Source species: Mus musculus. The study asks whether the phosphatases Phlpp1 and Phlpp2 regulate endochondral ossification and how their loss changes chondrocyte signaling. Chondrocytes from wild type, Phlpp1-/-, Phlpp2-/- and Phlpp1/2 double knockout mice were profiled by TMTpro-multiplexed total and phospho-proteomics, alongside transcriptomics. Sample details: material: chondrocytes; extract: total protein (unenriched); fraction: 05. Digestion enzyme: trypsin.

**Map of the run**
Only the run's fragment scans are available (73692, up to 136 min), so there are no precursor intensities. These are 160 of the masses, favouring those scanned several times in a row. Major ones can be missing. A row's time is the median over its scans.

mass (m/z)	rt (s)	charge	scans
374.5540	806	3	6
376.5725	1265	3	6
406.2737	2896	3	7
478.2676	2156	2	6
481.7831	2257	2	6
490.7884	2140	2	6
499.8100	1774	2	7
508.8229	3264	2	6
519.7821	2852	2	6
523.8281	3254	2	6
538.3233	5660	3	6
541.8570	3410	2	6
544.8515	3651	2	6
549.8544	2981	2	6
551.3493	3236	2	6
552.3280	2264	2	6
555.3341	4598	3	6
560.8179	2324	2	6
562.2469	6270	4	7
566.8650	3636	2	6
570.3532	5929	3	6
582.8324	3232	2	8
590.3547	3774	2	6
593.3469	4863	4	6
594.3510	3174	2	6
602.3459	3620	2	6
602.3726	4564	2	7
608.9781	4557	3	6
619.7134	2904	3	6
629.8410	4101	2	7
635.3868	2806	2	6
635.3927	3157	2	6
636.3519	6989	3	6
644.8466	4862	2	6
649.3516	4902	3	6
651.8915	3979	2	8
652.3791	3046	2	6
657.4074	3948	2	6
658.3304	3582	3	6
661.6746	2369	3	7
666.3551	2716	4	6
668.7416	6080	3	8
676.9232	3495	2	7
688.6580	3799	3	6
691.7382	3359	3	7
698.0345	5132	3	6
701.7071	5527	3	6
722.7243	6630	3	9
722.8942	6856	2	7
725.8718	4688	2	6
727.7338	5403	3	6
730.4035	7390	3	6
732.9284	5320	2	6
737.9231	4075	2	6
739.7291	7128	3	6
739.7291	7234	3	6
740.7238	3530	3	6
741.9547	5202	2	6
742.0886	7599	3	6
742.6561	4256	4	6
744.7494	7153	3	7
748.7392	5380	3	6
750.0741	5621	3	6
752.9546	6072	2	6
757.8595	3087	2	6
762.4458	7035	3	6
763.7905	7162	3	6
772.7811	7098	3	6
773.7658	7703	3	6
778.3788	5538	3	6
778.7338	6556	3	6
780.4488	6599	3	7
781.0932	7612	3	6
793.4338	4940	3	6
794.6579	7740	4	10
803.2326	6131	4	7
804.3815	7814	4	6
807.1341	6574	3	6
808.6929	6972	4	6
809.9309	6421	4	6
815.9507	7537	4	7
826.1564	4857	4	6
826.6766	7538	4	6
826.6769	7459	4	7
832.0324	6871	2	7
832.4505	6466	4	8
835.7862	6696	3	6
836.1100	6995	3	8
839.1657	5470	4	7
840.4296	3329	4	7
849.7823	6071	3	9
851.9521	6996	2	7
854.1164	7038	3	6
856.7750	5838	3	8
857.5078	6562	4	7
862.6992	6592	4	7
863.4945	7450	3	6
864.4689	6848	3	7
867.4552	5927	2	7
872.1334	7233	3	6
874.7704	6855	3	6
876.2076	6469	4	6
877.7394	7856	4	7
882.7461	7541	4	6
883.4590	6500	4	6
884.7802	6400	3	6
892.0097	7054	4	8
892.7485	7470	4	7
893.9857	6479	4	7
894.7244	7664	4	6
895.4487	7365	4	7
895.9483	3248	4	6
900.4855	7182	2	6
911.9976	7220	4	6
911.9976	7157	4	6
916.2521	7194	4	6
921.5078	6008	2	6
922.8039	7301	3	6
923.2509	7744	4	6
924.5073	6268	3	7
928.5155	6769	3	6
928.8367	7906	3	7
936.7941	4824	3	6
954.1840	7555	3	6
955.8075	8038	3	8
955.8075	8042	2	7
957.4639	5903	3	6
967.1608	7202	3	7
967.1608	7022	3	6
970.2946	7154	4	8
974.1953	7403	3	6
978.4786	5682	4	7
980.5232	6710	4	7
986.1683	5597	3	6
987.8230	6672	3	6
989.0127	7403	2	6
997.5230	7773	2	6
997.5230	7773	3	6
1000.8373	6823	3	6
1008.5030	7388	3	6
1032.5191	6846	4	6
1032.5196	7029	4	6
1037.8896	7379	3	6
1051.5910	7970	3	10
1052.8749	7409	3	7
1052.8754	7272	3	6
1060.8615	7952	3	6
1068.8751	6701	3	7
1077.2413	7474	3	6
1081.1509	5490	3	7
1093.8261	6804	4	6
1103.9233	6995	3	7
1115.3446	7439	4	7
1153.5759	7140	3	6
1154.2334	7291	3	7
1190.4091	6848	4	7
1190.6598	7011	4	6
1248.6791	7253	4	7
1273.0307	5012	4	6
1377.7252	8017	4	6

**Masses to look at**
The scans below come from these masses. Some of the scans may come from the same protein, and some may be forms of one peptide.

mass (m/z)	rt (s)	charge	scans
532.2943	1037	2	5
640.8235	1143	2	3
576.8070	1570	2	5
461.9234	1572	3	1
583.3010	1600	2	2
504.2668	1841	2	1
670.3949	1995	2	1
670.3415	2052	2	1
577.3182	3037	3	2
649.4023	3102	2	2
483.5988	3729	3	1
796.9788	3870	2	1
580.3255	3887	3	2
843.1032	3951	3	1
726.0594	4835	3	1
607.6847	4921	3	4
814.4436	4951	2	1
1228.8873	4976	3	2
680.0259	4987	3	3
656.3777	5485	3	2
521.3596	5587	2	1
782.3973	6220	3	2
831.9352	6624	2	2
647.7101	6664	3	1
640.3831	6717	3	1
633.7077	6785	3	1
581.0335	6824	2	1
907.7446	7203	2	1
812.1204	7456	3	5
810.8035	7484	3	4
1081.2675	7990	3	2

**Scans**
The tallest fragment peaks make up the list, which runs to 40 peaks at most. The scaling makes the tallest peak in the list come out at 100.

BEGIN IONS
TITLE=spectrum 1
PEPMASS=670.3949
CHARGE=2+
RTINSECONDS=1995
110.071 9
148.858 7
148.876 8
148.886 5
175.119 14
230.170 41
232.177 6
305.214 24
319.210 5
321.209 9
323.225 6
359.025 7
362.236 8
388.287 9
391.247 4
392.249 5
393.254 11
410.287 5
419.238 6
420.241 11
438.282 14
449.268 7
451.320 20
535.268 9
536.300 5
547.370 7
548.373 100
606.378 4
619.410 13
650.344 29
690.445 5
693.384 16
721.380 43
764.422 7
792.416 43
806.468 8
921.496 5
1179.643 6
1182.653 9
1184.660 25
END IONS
Fragment annotation: y1 +K(+304.21) = 451.32, y2 +P = 548.37, y3 +A = 619.41, y4 +A = 690.45, b1 +(+304.21)-G = 362.24, b2 +S = 449.27, b3 +S = 536.30, b4 +N = 650.34, b5 +A = 721.38, b6 +A = 792.42, a5 = 693.38, a6 = 764.42, tag ion = 305.21
Candidate: (+304.21)-GSSNAAPK(+304.21) - firm
From: Armadillo repeat containing, X-linked 4 (Armcx4, E9PWM3)

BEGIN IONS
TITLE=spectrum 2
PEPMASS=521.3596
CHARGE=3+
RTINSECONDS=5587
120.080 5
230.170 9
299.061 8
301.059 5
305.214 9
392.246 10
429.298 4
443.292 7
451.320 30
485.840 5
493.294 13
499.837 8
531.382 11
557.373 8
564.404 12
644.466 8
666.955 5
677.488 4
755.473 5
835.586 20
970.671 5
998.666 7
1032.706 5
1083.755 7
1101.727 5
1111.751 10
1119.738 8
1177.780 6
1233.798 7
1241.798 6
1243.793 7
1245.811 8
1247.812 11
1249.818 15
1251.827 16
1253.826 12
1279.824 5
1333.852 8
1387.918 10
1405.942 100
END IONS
Fragment annotation: y1 +K(+304.21) = 451.32, y2 +L = 564.40, y3 +L = 677.49, b5²⁺ = 443.29, b6 +L = 998.67, b6²⁺ = 499.84, b7 +L = 1111.75, y7-H2O = 1083.76, b2-NH3 = 557.37, b4-NH3 = 755.47, a6 = 970.67, tag ion = 305.21
Candidate: (+304.21)-RLPTLLLK(+304.21) - good
From: U3 small nucleolar ribonucleoprotein protein IMP3 (Imp3, Q921Y2)

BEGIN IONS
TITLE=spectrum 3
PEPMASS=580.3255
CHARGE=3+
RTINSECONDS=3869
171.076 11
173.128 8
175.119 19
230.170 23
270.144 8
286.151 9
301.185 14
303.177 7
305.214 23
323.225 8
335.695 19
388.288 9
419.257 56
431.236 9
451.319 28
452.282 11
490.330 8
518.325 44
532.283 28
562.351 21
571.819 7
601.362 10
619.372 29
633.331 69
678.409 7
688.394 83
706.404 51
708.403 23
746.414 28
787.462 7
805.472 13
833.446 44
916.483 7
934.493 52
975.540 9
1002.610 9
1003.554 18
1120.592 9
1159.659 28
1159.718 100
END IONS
Fragment annotation: y1 +R = 175.12, y2 +Q = 303.18, y3 +Q = 431.24, y4 +T = 532.28, y5 +T = 633.33, y6 +L = 746.41, y7 +S = 833.45, y8 +T = 934.49, y10 +SV = 1120.59, b1 +(+304.21)-N = 419.26, b2 +V = 518.33, b3 +T = 619.37, b4 +S = 706.40, b5 +V = 805.47, y2-NH3 = 286.15, y8-H2O = 916.48, b3-H2O = 601.36, b4-H2O = 688.39, b5-H2O = 787.46, b7-H2O = 975.54, a2 = 490.33, a4 = 678.41, tag ion = 305.21
Candidate: (+304.21)-NVTSVTSLTTQQR - firm
From: Myb-binding protein 1A (Mybbp1a, Q7TPV4)

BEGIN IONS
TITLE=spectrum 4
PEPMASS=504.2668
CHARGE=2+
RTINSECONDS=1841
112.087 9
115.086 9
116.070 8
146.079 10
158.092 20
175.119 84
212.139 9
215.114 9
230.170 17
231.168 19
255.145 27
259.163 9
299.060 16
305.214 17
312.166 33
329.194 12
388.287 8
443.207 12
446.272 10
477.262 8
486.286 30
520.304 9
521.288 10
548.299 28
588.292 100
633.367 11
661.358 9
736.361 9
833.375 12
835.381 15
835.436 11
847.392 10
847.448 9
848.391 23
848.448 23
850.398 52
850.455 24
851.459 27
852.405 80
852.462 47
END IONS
Fragment annotation: y1 +R = 175.12, y3 +GP = 329.19, y6 +GAM = 588.29, b2 +(+304.21)-DG = 477.26, b3 +A = 548.30, b5 +MG = 736.36, y1-NH3 = 158.09, y2-NH3 = 255.15, y3-NH3 = 312.17, y4-NH3 = 443.21, a3 = 520.30, imm(R-NH3) = 112.09, tag ion = 305.21
Candidate: (+304.21)-DGAMGPR - firm
From: Collagen alpha-1(XII) chain (Col12a1, Q60847)

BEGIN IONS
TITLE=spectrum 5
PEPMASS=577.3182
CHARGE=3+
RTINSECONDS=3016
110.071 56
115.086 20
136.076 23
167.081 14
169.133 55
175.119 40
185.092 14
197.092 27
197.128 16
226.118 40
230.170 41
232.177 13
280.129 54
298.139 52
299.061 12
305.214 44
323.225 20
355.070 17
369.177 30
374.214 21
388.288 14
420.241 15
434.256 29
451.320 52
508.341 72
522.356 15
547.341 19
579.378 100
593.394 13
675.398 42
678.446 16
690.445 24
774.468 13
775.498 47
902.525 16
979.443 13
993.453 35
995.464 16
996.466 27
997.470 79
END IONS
Fragment annotation: y1 +K(+304.21) = 451.32, y2 +G = 508.34, y3 +A = 579.38, y4 +V = 678.45, y5 +P = 775.50, b2-H2O = 197.09, b3-H2O = 298.14, b4-H2O = 369.18, tag ion = 305.21
Candidate: (+42.01)-ATTAQQSPQPVAGK(+304.21) - good
From: THUMP domain-containing protein 1 (Thumpd1, Q99J36)

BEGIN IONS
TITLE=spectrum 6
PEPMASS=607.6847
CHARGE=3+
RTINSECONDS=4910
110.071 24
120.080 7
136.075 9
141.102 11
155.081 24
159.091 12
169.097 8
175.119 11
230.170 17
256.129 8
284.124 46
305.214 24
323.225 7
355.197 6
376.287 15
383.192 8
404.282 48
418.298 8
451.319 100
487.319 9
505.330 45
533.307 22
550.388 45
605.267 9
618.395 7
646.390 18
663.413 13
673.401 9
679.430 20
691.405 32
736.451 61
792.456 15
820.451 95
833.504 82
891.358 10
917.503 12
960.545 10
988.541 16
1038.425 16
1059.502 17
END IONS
Fragment annotation: y1 +K(+304.21) = 451.32, y2 +V = 550.39, y3 +E = 679.43, y4 +G = 736.45, y5 +P = 833.50, b1 +(+304.21)-V = 404.28, b2 +T = 505.33, b3 +W = 691.41, b4 +E = 820.45, b5 +P = 917.50, b6 +A = 988.54, b2-H2O = 487.32, b3-H2O = 673.40, a1 = 376.29, a3 = 663.41, a4 = 792.46, a6 = 960.55, int PA-CO = 141.10, int PG = 155.08, int PA = 169.10, int PGE = 284.12, int PGEV = 383.19, imm(W) = 159.09, tag ion = 305.21
Candidate: (+304.21)-VTWEPAPGEVK(+304.21) - firm
From: Collagen alpha-1(XII) chain (Col12a1, Q60847)

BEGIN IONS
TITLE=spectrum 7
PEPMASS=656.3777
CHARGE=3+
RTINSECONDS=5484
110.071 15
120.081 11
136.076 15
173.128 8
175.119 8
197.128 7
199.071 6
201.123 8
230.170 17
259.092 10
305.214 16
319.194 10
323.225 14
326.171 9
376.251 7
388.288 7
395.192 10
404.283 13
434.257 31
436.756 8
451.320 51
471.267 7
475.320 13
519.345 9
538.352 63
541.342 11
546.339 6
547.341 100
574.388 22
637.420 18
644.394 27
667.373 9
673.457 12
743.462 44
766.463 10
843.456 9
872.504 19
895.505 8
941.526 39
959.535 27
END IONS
Fragment annotation: y1 +K(+304.21) = 451.32, y2 +S = 538.35, y3 +V = 637.42, y4 +E = 766.46, y5 +E = 895.51, b1 +(+304.21)-E = 434.26, b2 +I = 547.34, b3 +P = 644.39, b4 +V = 743.46, b5 +E = 872.50, b6 +S = 959.54, b6-H2O = 941.53, a2 = 519.35, int SI-CO = 173.13, int PV = 197.13, int SI = 201.12, int EE = 259.09, int PVE = 326.17, tag ion = 305.21
Candidate: (+304.21)-EIPVESIEEVSK(+304.21) - firm
From: Protein O-GlcNAcase (Oga, Q9EQQ9)

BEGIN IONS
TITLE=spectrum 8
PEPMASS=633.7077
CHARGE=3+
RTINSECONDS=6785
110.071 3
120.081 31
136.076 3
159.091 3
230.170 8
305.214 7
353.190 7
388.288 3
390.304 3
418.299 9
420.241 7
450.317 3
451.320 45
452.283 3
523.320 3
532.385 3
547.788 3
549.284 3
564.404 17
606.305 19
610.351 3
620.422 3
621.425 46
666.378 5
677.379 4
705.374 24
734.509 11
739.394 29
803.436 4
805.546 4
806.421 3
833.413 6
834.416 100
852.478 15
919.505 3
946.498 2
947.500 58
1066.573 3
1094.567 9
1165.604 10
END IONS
Fragment annotation: y1 +K(+304.21) = 451.32, y2 +I = 564.40, y3 +G = 621.43, y4 +I = 734.51, y5 +A = 805.55, b1 +(+304.21)-D = 420.24, b2 +E = 549.28, b3 +G = 606.31, b4 +V = 705.37, b5 +E = 834.42, b6 +L = 947.50, b7 +F = 1094.57, b8 +A = 1165.60, a4 = 677.38, a5 = 806.42, a6 = 919.51, a7 = 1066.57, imm(F) = 120.08, tag ion = 305.21
Candidate: (+304.21)-DEGVELFAIGIK(+304.21) - firm
From: Collagen alpha-1(XII) chain (Col12a1, Q60847)

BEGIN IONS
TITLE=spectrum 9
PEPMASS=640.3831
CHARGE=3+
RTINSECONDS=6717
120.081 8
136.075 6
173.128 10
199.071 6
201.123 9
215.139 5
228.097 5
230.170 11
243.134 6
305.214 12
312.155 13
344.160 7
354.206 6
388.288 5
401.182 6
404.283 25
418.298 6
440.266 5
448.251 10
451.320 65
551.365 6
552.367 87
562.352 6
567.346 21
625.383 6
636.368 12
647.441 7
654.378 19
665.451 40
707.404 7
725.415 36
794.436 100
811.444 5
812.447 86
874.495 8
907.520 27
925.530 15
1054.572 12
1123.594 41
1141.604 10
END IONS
Fragment annotation: y1 +K(+304.21) = 451.32, y2 +T = 552.37, y3 +L = 665.45, b1 +(+304.21)-V = 404.28, b2 +Y = 567.35, b3 +S = 654.38, b4 +A = 725.42, b5 +S = 812.45, b6 +L = 925.53, b7 +E = 1054.57, b8 +S = 1141.60, y3-H2O = 647.44, b3-H2O = 636.37, b4-H2O = 707.40, b5-H2O = 794.44, b6-H2O = 907.52, b8-H2O = 1123.59, int SL-CO = 173.13, int SL = 201.12, int LT = 215.14, int LE = 243.13, imm(Y) = 136.08, tag ion = 305.21
Candidate: (+304.21)-VYSASLESLLTK(+304.21) - firm
From: Myb-binding protein 1A (Mybbp1a, Q7TPV4)

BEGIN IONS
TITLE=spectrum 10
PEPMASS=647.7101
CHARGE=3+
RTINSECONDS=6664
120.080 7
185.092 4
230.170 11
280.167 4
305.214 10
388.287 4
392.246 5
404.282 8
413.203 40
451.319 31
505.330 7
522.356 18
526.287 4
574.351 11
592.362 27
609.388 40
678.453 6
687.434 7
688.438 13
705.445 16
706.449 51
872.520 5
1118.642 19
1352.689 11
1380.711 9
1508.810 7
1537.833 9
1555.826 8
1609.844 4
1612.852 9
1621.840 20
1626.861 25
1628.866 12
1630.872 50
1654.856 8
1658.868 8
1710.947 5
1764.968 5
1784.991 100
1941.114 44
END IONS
Fragment annotation: -
Candidate: unassigned

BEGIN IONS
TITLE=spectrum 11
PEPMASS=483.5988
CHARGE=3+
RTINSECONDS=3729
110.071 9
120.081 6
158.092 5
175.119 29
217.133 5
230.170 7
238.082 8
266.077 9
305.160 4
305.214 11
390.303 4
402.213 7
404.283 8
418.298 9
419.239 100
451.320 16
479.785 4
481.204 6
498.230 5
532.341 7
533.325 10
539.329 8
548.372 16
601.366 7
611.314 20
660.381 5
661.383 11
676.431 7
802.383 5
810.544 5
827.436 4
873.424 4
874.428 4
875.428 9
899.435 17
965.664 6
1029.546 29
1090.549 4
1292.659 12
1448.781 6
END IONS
Fragment annotation: y1 +R = 175.12, y3 +PF = 419.24, y8 = 1029.55, b2 +(+304.21)-DL = 533.33, y1-NH3 = 158.09, y2-NH3 = 305.16, y3-NH3 = 402.21, y6-NH3 = 802.38, y7-NH3 = 899.44, parent = 1448.78, int PERD = 498.23, imm(F) = 120.08, tag ion = 305.21
Candidate: (+304.21)-DLPERDPFR - firm
From: U3 small nucleolar ribonucleoprotein protein IMP3 (Imp3, Q921Y2)

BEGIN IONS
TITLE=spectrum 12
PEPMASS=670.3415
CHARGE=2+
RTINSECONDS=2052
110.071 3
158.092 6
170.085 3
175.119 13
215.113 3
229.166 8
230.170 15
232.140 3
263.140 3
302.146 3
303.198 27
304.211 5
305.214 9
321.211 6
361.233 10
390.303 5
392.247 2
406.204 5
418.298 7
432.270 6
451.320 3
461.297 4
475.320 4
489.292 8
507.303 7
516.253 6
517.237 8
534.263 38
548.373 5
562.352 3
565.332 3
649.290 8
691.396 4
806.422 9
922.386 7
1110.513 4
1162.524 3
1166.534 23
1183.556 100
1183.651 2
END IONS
Fragment annotation: y1 +R = 175.12, y2 +G = 232.14, y4 +SS = 406.20, y5 +Q = 534.26, y6 +D = 649.29, y9 +GSE = 922.39, b1 +(+304.21)-L = 418.30, b2 +G = 475.32, b3 +S = 562.35, b4 +E = 691.40, b5 +D = 806.42, y1-NH3 = 158.09, y2-NH3 = 215.11, y3-NH3 = 302.15, y5-H2O = 516.25, y5-NH3 = 517.24, a1 = 390.30, tag ion = 305.21
Candidate: (+304.21)-LGSEDQSSGR - firm
From: Armadillo repeat containing, X-linked 4 (Armcx4, E9PWM3)

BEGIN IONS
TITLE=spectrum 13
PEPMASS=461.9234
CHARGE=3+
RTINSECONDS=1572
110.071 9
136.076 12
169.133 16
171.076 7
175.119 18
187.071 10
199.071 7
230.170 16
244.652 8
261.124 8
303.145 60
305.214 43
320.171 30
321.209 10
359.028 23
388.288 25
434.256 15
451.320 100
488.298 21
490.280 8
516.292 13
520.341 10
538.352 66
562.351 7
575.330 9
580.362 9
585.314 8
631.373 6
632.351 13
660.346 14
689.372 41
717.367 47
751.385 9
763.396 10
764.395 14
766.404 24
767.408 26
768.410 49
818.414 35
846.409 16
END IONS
Fragment annotation: y1 +K(+304.21) = 451.32, y2 +S = 538.35, b2 +YR = 320.17, b4 +PV = 516.29, b6 +SG = 660.35, b7 +G = 717.37, b8 +E = 846.41, y2-H2O = 520.34, b2-NH3 = 303.15, b5-H2O = 585.31, a4 = 488.30, a6 = 632.35, a7 = 689.37, a8 = 818.41, int GE = 187.07, imm(Y) = 136.08, tag ion = 305.21
Candidate: YRPVSGGESK(+304.21) - firm
From: Collagen alpha-1(XII) chain (Col12a1, Q60847)

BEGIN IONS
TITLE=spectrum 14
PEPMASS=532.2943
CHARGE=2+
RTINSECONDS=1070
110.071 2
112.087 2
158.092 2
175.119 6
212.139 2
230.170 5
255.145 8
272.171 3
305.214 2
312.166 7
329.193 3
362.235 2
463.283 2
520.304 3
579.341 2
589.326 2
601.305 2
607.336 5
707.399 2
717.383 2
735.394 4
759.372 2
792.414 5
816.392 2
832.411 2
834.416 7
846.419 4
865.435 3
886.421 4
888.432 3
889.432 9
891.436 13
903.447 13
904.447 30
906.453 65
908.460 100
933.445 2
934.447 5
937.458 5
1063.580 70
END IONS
Fragment annotation: y1 +R = 175.12, y2 +P = 272.17, y3 +G = 329.19, y6 +GSQ = 601.31, b1 +(+304.21)-G = 362.24, b2 +T = 463.28, b3 +G = 520.30, b4 +S = 607.34, b5 +Q = 735.39, b6 +G = 792.41, y1-NH3 = 158.09, y2-NH3 = 255.15, y3-NH3 = 312.17, b4-H2O = 589.33, b5-H2O = 717.38, a4 = 579.34, a5 = 707.40, parent = 1063.58, imm(R-NH3) = 112.09, tag ion = 305.21
Candidate: (+304.21)-GTGSQGPR - good
From: Collagen alpha-1(XII) chain (Col12a1, Q60847)

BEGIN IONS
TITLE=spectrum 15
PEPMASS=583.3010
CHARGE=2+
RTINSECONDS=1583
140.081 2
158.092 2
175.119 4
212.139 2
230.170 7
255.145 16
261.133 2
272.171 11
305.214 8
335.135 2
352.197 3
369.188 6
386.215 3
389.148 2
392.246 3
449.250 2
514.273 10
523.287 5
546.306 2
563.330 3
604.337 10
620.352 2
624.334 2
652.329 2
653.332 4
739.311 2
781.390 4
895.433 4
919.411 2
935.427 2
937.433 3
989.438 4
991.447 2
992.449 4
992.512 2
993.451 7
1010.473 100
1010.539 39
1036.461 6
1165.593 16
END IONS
Fragment annotation: y1 +R = 175.12, y2 +P = 272.17, y3 +N = 386.22, y4 +Q = 514.27, b1 +(+304.21)-S = 392.25, b2 +M = 523.29, b3 +E = 652.33, y1-NH3 = 158.09, y2-NH3 = 255.15, y3-NH3 = 369.19, a3 = 624.33, parent = 1165.59, int MEQ = 389.15, tag ion = 305.21
Candidate: (+304.21)-SMEQNPR - firm
From: Myb-binding protein 1A (Mybbp1a, Q7TPV4)

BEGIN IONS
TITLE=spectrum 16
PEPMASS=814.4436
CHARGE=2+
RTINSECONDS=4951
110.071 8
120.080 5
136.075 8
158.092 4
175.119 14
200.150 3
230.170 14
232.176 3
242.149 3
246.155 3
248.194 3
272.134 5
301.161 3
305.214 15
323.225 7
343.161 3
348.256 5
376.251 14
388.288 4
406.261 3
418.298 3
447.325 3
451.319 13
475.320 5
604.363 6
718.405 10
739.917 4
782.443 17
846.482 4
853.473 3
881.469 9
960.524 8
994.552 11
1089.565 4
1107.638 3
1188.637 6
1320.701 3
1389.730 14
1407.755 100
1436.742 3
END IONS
Fragment annotation: y1 +R = 175.12, y2 +A = 246.16, b1 +(+304.21)-A = 376.25, b2 +V = 475.32, b3 +E = 604.36, b4 +N = 718.41, b5 +Y = 881.47, b6 +L = 994.55, b7 +I = 1107.64, y1-NH3 = 158.09, y7-CH4SO = 846.48, y8-CH4SO = 960.52, y9-CH4SO = 1089.57, y10-CH4SO = 1188.64, b10-NH3 = 1436.74, a1 = 348.26, a2 = 447.33, a5 = 853.47, parent-CH4SO²⁺ = 782.44, int VEN = 343.16, imm(Y) = 136.08, tag ion = 305.21
Candidate: (+304.21)-AVENYLIQM(+15.99)AR - firm
From: Programmed cell death protein 5 (Pdcd5, P56812)

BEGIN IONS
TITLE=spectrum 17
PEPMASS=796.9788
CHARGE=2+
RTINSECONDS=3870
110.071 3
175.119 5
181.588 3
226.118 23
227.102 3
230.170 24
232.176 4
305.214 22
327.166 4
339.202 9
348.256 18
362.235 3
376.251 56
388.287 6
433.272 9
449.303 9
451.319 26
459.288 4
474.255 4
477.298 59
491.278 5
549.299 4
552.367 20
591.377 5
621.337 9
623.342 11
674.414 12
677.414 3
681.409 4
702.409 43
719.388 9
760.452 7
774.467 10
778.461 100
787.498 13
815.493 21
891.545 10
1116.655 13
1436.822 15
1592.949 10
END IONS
Fragment annotation: y1 +K(+304.21) = 451.32, y2 +T = 552.37, y3 +E = 681.41, y4 +P = 778.46, y5 +I = 891.55, y7 +PQ = 1116.66, b1 +(+304.21)-A = 376.25, b2 +T = 477.30, b4 +PQ = 702.41, b5 +I = 815.49, y4-H2O = 760.45, b2-H2O = 459.29, a1 = 348.26, a2 = 449.30, a4 = 674.41, a5 = 787.50, parent = 1592.95, int PQ = 226.12, int PE = 227.10, int TPQ = 327.17, int PQI = 339.20, tag ion = 305.21
Candidate: (+304.21)-ATPQIPETK(+304.21) - firm
From: Myb-binding protein 1A (Mybbp1a, Q7TPV4)

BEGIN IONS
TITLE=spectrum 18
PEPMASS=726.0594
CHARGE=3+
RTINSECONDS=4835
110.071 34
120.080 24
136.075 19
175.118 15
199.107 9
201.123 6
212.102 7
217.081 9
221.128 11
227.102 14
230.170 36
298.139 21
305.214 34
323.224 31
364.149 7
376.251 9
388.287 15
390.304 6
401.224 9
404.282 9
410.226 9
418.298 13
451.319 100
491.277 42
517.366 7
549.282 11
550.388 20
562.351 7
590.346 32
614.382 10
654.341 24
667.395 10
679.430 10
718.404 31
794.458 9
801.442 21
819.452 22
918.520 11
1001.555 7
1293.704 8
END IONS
Fragment annotation: y1 +K(+304.21) = 451.32, y2 +V = 550.39, y3 +E = 679.43, y4 +D = 794.46, b2 +(+304.21)-GE = 491.28, b3 +V = 590.35, b4 +Q = 718.40, b5 +T = 819.45, b6 +V = 918.52, b5-H2O = 801.44, b7-H2O = 1001.56, a3 = 562.35, int TV = 201.12, int DT = 217.08, int TFD = 364.15, imm(F) = 120.08, tag ion = 305.21
Candidate: (+304.21)-GEVQTVTFDTDEVK(+304.21) - firm
From: Collagen alpha-1(XII) chain (Col12a1, Q60847)

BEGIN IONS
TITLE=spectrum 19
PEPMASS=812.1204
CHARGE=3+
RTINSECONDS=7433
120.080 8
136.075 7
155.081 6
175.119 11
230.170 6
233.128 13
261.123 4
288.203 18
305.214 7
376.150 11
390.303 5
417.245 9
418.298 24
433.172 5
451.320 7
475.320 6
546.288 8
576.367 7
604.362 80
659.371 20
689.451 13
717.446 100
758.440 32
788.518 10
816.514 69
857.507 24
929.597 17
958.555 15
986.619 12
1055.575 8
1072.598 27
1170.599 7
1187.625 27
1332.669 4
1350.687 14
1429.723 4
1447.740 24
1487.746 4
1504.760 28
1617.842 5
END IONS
Fragment annotation: y1 +R = 175.12, y2 +L = 288.20, y3 +E = 417.25, y4 +E = 546.29, y5 +L = 659.37, y6 +V = 758.44, y7 +V = 857.51, y8 +T = 958.56, y9 +N = 1072.60, y10 +D = 1187.63, y11 +Y = 1350.69, y12 +P = 1447.74, y13 +G = 1504.76, y14 +L = 1617.84, b1 +(+304.21)-L = 418.30, b2 +G = 475.32, b3 +E = 604.36, b4 +L = 717.45, b5 +V = 816.51, b6 +L = 929.60, b7 +G = 986.62, y9-NH3 = 1055.58, y10-NH3 = 1170.60, y11-H2O = 1332.67, y12-H2O = 1429.72, y13-NH3 = 1487.75, a1 = 390.30, a3 = 576.37, a4 = 689.45, a5 = 788.52, int GP = 155.08, int PY-CO = 233.13, int PY = 261.12, int PYD = 376.15, int GPYD = 433.17, imm(Y) = 136.08, tag ion = 305.21
Candidate: (+304.21)-LGELVLGPYDNTVVLEELR via the M+1 peak - good
From: Collagen alpha-1(XII) chain (Col12a1, Q60847)

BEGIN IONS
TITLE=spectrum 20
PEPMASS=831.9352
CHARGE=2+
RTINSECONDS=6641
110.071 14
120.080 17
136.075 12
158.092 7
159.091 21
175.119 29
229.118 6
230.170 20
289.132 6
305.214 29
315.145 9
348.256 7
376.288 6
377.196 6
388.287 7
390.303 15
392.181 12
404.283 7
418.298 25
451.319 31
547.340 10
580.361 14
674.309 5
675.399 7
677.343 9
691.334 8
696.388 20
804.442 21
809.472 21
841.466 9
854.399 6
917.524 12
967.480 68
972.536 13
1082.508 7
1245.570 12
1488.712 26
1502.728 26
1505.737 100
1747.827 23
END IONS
Fragment annotation: y1 +R = 175.12, y3 +AM = 377.20, y5 +WQ = 691.33, y6 +Y = 854.40, y7 +L = 967.48, y8 +D = 1082.51, y9 +Y = 1245.57, b1 +(+304.21)-L = 418.30, b3 +YD = 696.39, b4 +L = 809.47, b5 +Y = 972.54, y1-NH3 = 158.09, y2-NH3 = 289.13, y5-NH3 = 674.31, a1 = 390.30, int YDL = 392.18, imm(Y) = 136.08, imm(W) = 159.09, tag ion = 305.21
Candidate: (+304.21)-LYDLYWQAMR - firm
From: Myb-binding protein 1A (Mybbp1a, Q7TPV4)

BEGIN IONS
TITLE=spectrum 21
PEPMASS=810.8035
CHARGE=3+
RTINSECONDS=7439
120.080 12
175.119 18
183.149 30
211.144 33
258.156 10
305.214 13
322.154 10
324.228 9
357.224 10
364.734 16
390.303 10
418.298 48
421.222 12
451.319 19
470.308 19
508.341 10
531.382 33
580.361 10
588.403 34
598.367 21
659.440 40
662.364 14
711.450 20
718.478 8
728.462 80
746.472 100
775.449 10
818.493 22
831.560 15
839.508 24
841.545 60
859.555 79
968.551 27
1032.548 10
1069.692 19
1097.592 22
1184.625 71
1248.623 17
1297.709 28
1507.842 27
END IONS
Fragment annotation: y1 +R = 175.12, y2 +M(+15.99) = 322.15, y3 +V = 421.22, y5 +QL = 662.36, y6 +L = 775.45, y8 +EQ = 1032.55, y10 +SE = 1248.62, b1 +(+304.21)-L = 418.30, b2 +L = 531.38, b3 +G = 588.40, b4 +A = 659.44, b5 +S = 746.47, b6 +L = 859.56, b8 +PL = 1069.69, y2-CH4SO = 258.16, y3-CH4SO = 357.22, y4-CH4SO = 470.31, y5-CH4SO = 598.37, y6-CH4SO = 711.45, y7-CH4SO = 839.51, y8-CH4SO = 968.55, y9-CH4SO = 1097.59, y10-CH4SO = 1184.63, y11-CH4SO = 1297.71, y13-CH4SO = 1507.84, b5-H2O = 728.46, b6-H2O = 841.55, a1 = 390.30, a5 = 718.48, a6 = 831.56, int LP-CO = 183.15, int LP = 211.14, int LPL = 324.23, tag ion = 305.21
Candidate: (+304.21)-LLGASLPLLSEEQLQLVM(+15.99)R - firm
From: Myb-binding protein 1A (Mybbp1a, Q7TPV4)

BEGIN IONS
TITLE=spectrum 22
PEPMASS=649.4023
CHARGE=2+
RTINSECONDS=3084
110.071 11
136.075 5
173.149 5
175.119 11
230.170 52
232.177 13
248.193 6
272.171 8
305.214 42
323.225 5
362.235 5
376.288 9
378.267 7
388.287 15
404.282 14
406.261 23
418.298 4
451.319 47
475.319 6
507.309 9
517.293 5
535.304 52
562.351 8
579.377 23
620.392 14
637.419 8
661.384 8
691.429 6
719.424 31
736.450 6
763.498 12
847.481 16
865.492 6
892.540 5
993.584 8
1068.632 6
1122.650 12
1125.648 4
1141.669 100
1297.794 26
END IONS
Fragment annotation: y1 +K(+304.21) = 451.32, y3 +SV = 637.42, b1 +(+304.21)-V = 404.28, b2 +A = 475.32, b4 +AN(+0.98) = 661.38, b6 +SV = 847.48, y3-NH3 = 620.39, a1 = 376.29, parent = 1297.79, tag ion = 305.21
Candidate: (+304.21)-VAAN(+0.98)SVK(+304.21) - good
From: Myb-binding protein 1A (Mybbp1a, Q7TPV4)

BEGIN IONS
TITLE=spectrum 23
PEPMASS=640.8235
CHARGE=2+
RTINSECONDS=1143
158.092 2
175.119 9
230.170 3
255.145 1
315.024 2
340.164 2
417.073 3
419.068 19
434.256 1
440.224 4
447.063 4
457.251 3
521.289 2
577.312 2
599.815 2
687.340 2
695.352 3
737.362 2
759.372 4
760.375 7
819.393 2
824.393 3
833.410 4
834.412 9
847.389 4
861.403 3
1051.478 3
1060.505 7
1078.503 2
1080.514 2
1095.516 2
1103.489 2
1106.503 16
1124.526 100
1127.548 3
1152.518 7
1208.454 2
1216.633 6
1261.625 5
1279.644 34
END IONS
Fragment annotation: y1 +R = 175.12, y4 +PGQ = 457.25, y8 = 847.39, b1 +(+304.21)-E = 434.26, b2 +S = 521.29, b4 +ES = 737.36, b5 +S = 824.39, y1-NH3 = 158.09, y4-NH3 = 440.22
Candidate: (+304.21)-ESESSPGQR - good
From: Tyrosine-protein kinase ABL1 (Abl1, P00520)

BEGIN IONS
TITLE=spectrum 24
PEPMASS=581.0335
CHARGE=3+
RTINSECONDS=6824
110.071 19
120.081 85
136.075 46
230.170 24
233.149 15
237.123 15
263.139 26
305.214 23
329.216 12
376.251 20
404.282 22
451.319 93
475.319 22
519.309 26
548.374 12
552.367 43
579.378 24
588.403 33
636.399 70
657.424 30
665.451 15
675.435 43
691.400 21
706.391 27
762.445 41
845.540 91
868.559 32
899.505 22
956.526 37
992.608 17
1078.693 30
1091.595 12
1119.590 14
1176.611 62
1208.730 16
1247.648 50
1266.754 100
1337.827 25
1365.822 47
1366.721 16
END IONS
Fragment annotation: y1 +K(+304.21) = 451.32, y3 +GA = 579.38, y4 +G = 636.40, b1 +(+304.21)-V = 404.28, b2 +A = 475.32, b3 +I = 588.40, b4 +S = 675.44, b6 +LG = 845.54, b7 +F = 992.61, b4-H2O = 657.42, imm(F) = 120.08, tag ion = 305.21
Candidate: (+304.21)-VAISLGFLGGAK(+304.21) - firm
From: Iron-sulfur clusters transporter ABCB7, mitochondrial (Abcb7, Q61102)

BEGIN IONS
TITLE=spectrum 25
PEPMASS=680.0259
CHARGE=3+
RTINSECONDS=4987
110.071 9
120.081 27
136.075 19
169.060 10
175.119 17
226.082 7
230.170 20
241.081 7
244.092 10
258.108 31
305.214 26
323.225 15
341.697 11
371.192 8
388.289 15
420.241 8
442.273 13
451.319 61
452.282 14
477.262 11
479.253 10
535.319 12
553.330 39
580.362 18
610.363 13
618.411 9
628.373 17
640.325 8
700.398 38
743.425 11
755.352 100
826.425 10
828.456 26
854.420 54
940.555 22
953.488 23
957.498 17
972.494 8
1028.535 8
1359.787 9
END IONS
Fragment annotation: y1 +K(+304.21) = 451.32, y2 +E = 580.36, y3 +Y = 743.43, y5 +ND = 972.49, b2 +(+304.21)-GD = 477.26, b3 +Y = 640.33, b4 +D = 755.35, b5 +V = 854.42, b6 +V = 953.49, a5 = 826.43, imm(Y) = 136.08, tag ion = 305.21
Candidate: (+304.21)-GDYDVVINDYEK(+304.21) - firm
From: Exocyst complex component 2 (Exoc2, Q9D4H1)

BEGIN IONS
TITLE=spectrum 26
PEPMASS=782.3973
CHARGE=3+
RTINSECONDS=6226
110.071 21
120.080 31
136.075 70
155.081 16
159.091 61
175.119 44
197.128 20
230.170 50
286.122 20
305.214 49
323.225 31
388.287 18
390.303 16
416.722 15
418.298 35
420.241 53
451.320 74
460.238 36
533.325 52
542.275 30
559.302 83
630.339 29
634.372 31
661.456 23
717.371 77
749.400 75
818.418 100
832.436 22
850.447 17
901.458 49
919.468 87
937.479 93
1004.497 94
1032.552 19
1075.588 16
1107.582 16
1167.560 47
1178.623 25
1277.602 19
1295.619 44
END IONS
Fragment annotation: y1 +R = 175.12, y5 = 559.30, y6 +A = 630.34, y7 +S = 717.37, y8 +T = 818.42, y9 +W = 1004.50, y10 +Y = 1167.56, y12 +GA = 1295.62, b1 +(+304.21)-D = 420.24, b2 +I = 533.33, b3 +T = 634.37, b4 +D = 749.40, b5 +T = 850.45, b6 +S = 937.48, b8 +IG = 1107.58, b9 +A = 1178.62, y5-NH3 = 542.28, y12-H2O = 1277.60, b5-H2O = 832.44, b6-H2O = 919.47, b7-H2O = 1032.55, int PG = 155.08, int PGM = 286.12, imm(Y) = 136.08, imm(W) = 159.09, tag ion = 305.21
Candidate: (+304.21)-DITDTSIGAYWTSAPGMVR - firm
From: Collagen alpha-1(XII) chain (Col12a1, Q60847)

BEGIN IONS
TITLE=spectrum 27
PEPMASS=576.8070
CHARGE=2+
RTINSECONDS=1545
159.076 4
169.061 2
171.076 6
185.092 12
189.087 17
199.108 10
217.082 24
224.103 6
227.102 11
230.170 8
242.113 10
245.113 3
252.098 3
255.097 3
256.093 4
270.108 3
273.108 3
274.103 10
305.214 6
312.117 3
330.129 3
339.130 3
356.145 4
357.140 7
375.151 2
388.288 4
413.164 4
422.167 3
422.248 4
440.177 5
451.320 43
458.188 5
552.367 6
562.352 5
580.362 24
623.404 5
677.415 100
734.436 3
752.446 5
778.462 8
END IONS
Fragment annotation: y1 +K(+304.21) = 451.32, y2 +E = 580.36, y3 +P = 677.42, y4 +T = 778.46, b2 +SE = 217.08, b3 +G = 274.10, b4 +T = 375.15, y2-H2O = 562.35, b3-H2O = 256.09, b4-H2O = 357.14, b5-H2O = 458.19, a2 = 189.09, int GT = 159.08, int TP = 199.11, int PE = 227.10, tag ion = 305.21
Candidate: SEGTTPEK(+304.21) - firm
From: Myb-binding protein 1A (Mybbp1a, Q7TPV4)

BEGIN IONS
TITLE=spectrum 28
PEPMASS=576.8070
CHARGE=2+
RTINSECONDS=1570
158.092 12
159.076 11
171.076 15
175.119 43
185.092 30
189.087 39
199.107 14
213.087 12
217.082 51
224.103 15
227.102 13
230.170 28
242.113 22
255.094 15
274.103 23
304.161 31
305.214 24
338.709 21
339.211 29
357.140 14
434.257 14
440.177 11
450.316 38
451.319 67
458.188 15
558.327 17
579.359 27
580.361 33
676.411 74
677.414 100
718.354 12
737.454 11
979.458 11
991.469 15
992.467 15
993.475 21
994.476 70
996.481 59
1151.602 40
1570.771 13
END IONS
The same precursor as scan 27 and at about the same time. Recurring here: scan 27's b2, b3, y1, y2 and y3.
Fragment annotation: y1 +K(+304.21) = 451.32, y2 +E = 580.36, y3 +P = 677.41, b2 +SE = 217.08, b3 +G = 274.10, b4-H2O = 357.14, b5-H2O = 458.19, a2 = 189.09, tag ion = 305.21
Candidate: SEGTTPEK(+304.21) - firm
From: Myb-binding protein 1A (Mybbp1a, Q7TPV4)

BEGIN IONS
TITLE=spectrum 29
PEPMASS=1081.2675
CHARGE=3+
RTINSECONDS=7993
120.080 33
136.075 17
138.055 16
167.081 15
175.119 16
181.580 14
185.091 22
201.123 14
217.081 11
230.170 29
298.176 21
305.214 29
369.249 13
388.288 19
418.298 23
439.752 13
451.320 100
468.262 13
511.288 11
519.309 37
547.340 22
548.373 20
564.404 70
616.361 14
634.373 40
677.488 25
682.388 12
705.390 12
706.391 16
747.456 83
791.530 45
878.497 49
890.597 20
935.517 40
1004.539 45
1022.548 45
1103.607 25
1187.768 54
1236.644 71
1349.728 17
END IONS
Fragment annotation: y1 +K(+304.21) = 451.32, y2 +L = 564.40, y3 +I = 677.49, y4 +N = 791.53, y5 +V = 890.60, y8 +PSL = 1187.77, b1 +(+304.21)-L = 418.30, b2 +E = 547.34, b3 +S = 634.37, b4 +L = 747.46, b5 +M = 878.50, b6 +G = 935.52, b7 +S = 1022.55, b9 +VD = 1236.64, b10 +L = 1349.73, b3-H2O = 616.36, b7-H2O = 1004.54, b8-H2O = 1103.61, int PS-H2O = 167.08, int PS = 185.09, int SL = 201.12, int ES = 217.08, int IPS = 298.18, int PSLVN = 511.29, imm(F) = 120.08, tag ion = 305.21
Candidate: (+304.21)-LESLMGSVDLFSEDNIPSLVNILK(+304.21) - firm
From: Myb-binding protein 1A (Mybbp1a, Q7TPV4)

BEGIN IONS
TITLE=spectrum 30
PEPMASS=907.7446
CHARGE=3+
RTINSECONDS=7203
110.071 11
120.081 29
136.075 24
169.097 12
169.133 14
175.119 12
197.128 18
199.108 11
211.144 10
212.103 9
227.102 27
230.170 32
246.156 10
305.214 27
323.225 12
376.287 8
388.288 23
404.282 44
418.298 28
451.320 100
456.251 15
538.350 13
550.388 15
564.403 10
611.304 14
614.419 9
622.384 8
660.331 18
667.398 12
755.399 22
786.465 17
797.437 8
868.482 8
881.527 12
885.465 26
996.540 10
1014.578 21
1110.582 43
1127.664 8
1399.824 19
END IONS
Fragment annotation: -
Candidate: no peptide assigned

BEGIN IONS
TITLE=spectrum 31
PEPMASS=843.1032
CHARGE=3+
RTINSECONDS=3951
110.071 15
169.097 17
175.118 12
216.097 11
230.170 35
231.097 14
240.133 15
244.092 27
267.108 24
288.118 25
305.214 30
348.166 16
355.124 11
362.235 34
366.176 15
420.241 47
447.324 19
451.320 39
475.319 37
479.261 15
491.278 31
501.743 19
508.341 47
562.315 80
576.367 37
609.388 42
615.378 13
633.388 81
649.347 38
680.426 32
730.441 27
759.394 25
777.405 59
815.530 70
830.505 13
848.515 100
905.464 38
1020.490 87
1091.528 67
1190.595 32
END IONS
Fragment annotation: y1 +K(+304.21) = 451.32, y2 +G = 508.34, y3 +T = 609.39, y4 +A = 680.43, y6 +PA = 848.52, b1 +(+304.21)-N(+0.98) = 420.24, b2 +A = 491.28, b3 +A = 562.32, b4 +S = 649.35, b5 +Q = 777.41, b6 +Q = 905.46, b7 +D = 1020.49, b8 +A = 1091.53, b9 +V = 1190.60, y6-H2O = 830.51, b5-H2O = 759.39, int PA = 169.10, int SQ = 216.10, int TE = 231.10, int PAA = 240.13, int QD = 244.09, int TEG = 288.12, tag ion = 305.21
Candidate: (+304.21)-N(+0.98)AASQQDAVTEGAMPAATGK(+304.21) - firm
From: Myb-binding protein 1A (Mybbp1a, Q7TPV4)

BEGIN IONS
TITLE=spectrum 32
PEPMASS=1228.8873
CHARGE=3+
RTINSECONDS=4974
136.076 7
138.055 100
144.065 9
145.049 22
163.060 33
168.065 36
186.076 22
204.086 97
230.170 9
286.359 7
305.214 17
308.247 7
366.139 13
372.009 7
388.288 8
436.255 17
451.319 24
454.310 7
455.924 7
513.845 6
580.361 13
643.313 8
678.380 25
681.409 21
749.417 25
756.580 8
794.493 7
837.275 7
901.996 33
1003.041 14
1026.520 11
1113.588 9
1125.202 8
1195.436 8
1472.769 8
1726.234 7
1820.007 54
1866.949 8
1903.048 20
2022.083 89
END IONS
Fragment annotation: y1 +K(+304.21) = 451.32, y2 +E = 580.36, y3 +T = 681.41, y4 +L = 794.49, b1 +(+304.21)-M = 436.26, b3 +LE = 678.38, b4 +A = 749.42, b6 +YN = 1026.52, HexNAc fragment oxonium = 138.06, HexNAc fragment oxonium = 144.07, HexNAc-2H2O oxonium = 168.07, HexNAc-H2O oxonium = 186.08, HexNAc oxonium = 204.09, HexHexNAc oxonium = 366.14, Y2²⁺ = 1113.59, Y0 = 1820.01, imm(Y) = 136.08, tag ion = 305.21
Candidate: (+304.21)-MLEAYN(+1864.63)LTEK(+304.21) - good
From: Collagen alpha-1(XII) chain (Col12a1, Q60847)

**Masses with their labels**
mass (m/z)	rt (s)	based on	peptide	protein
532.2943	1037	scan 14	(+304.21)-GTGSQGPR	Col12a1
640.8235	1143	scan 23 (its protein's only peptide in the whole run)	(+304.21)-ESESSPGQR	Abl1 (rests on one peptide)
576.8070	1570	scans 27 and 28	SEGTTPEK(+304.21)	Mybbp1a
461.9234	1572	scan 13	YRPVSGGESK(+304.21)	Col12a1
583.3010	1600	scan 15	(+304.21)-SMEQNPR	Mybbp1a
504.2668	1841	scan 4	(+304.21)-DGAMGPR	Col12a1
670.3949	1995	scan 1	(+304.21)-GSSNAAPK(+304.21)	Armcx4
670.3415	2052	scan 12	(+304.21)-LGSEDQSSGR	Armcx4
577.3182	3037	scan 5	(+42.01)-ATTAQQSPQPVAGK(+304.21)	Thumpd1
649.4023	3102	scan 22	(+304.21)-VAAN(+0.98)SVK(+304.21)	Mybbp1a
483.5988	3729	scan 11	(+304.21)-DLPERDPFR	Imp3
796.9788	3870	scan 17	(+304.21)-ATPQIPETK(+304.21)	Mybbp1a
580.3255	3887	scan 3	(+304.21)-NVTSVTSLTTQQR	Mybbp1a
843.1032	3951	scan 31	(+304.21)-N(+0.98)AASQQDAVTEGAMPAATGK(+304.21)	Mybbp1a
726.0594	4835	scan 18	(+304.21)-GEVQTVTFDTDEVK(+304.21)	Col12a1
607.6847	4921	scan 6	(+304.21)-VTWEPAPGEVK(+304.21)	Col12a1
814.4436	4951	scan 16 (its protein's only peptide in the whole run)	(+304.21)-AVENYLIQM(+15.99)AR	Pdcd5 (rests on one peptide)
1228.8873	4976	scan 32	(+304.21)-MLEAYN(+1864.63)LTEK(+304.21)	Col12a1
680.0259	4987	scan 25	(+304.21)-GDYDVVINDYEK(+304.21)	Exoc2
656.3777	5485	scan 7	(+304.21)-EIPVESIEEVSK(+304.21)	Oga
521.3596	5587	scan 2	(+304.21)-RLPTLLLK(+304.21)	Imp3
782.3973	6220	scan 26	(+304.21)-DITDTSIGAYWTSAPGMVR	Col12a1
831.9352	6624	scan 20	(+304.21)-LYDLYWQAMR	Mybbp1a
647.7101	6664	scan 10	unlabelled	-
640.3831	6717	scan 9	(+304.21)-VYSASLESLLTK(+304.21)	Mybbp1a
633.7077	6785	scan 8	(+304.21)-DEGVELFAIGIK(+304.21)	Col12a1
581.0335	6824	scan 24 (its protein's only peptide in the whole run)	(+304.21)-VAISLGFLGGAK(+304.21)	Abcb7 (rests on one peptide)
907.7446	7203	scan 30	unlabelled	-
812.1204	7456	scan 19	(+304.21)-LGELVLGPYDNTVVLEELR via the M+1 peak	Col12a1
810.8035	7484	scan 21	(+304.21)-LLGASLPLLSEEQLQLVM(+15.99)R	Mybbp1a
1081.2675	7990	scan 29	(+304.21)-LESLMGSVDLFSEDNIPSLVNILK(+304.21)	Mybbp1a

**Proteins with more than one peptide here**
- Scans 1 and 12: 2 peptides of Armadillo repeat containing, X-linked 4 (Armcx4, E9PWM3). These scans cover residues 811-818 and 1173-1182 of its 2356 residues.
- Scans 2 and 11: 2 peptides of U3 small nucleolar ribonucleoprotein protein IMP3 (Imp3, Q921Y2). These scans cover residues 64-72 and 110-117 of its 184 residues.
- Scans 3, 9, 15, 17, 20, 21, 22, 27, 28, 29 and 31: 10 peptides of Myb-binding protein 1A (Mybbp1a, Q7TPV4). These scans cover residues 227-257, 306-324, 488-496, 556-568, 625-631, 972-983, 1132-1141 and 1187-1214 of its 1344 residues.
- Scans 4, 6, 8, 13, 14, 18, 19, 26 and 32: 9 peptides of Collagen alpha-1(XII) chain (Col12a1, Q60847). These scans cover residues 757-766, 915-933, 1105-1115, 1130-1148, 1325-1336, 2525-2534, 2630-2643, 2849-2855 and 2992-2999 of its 3120 residues.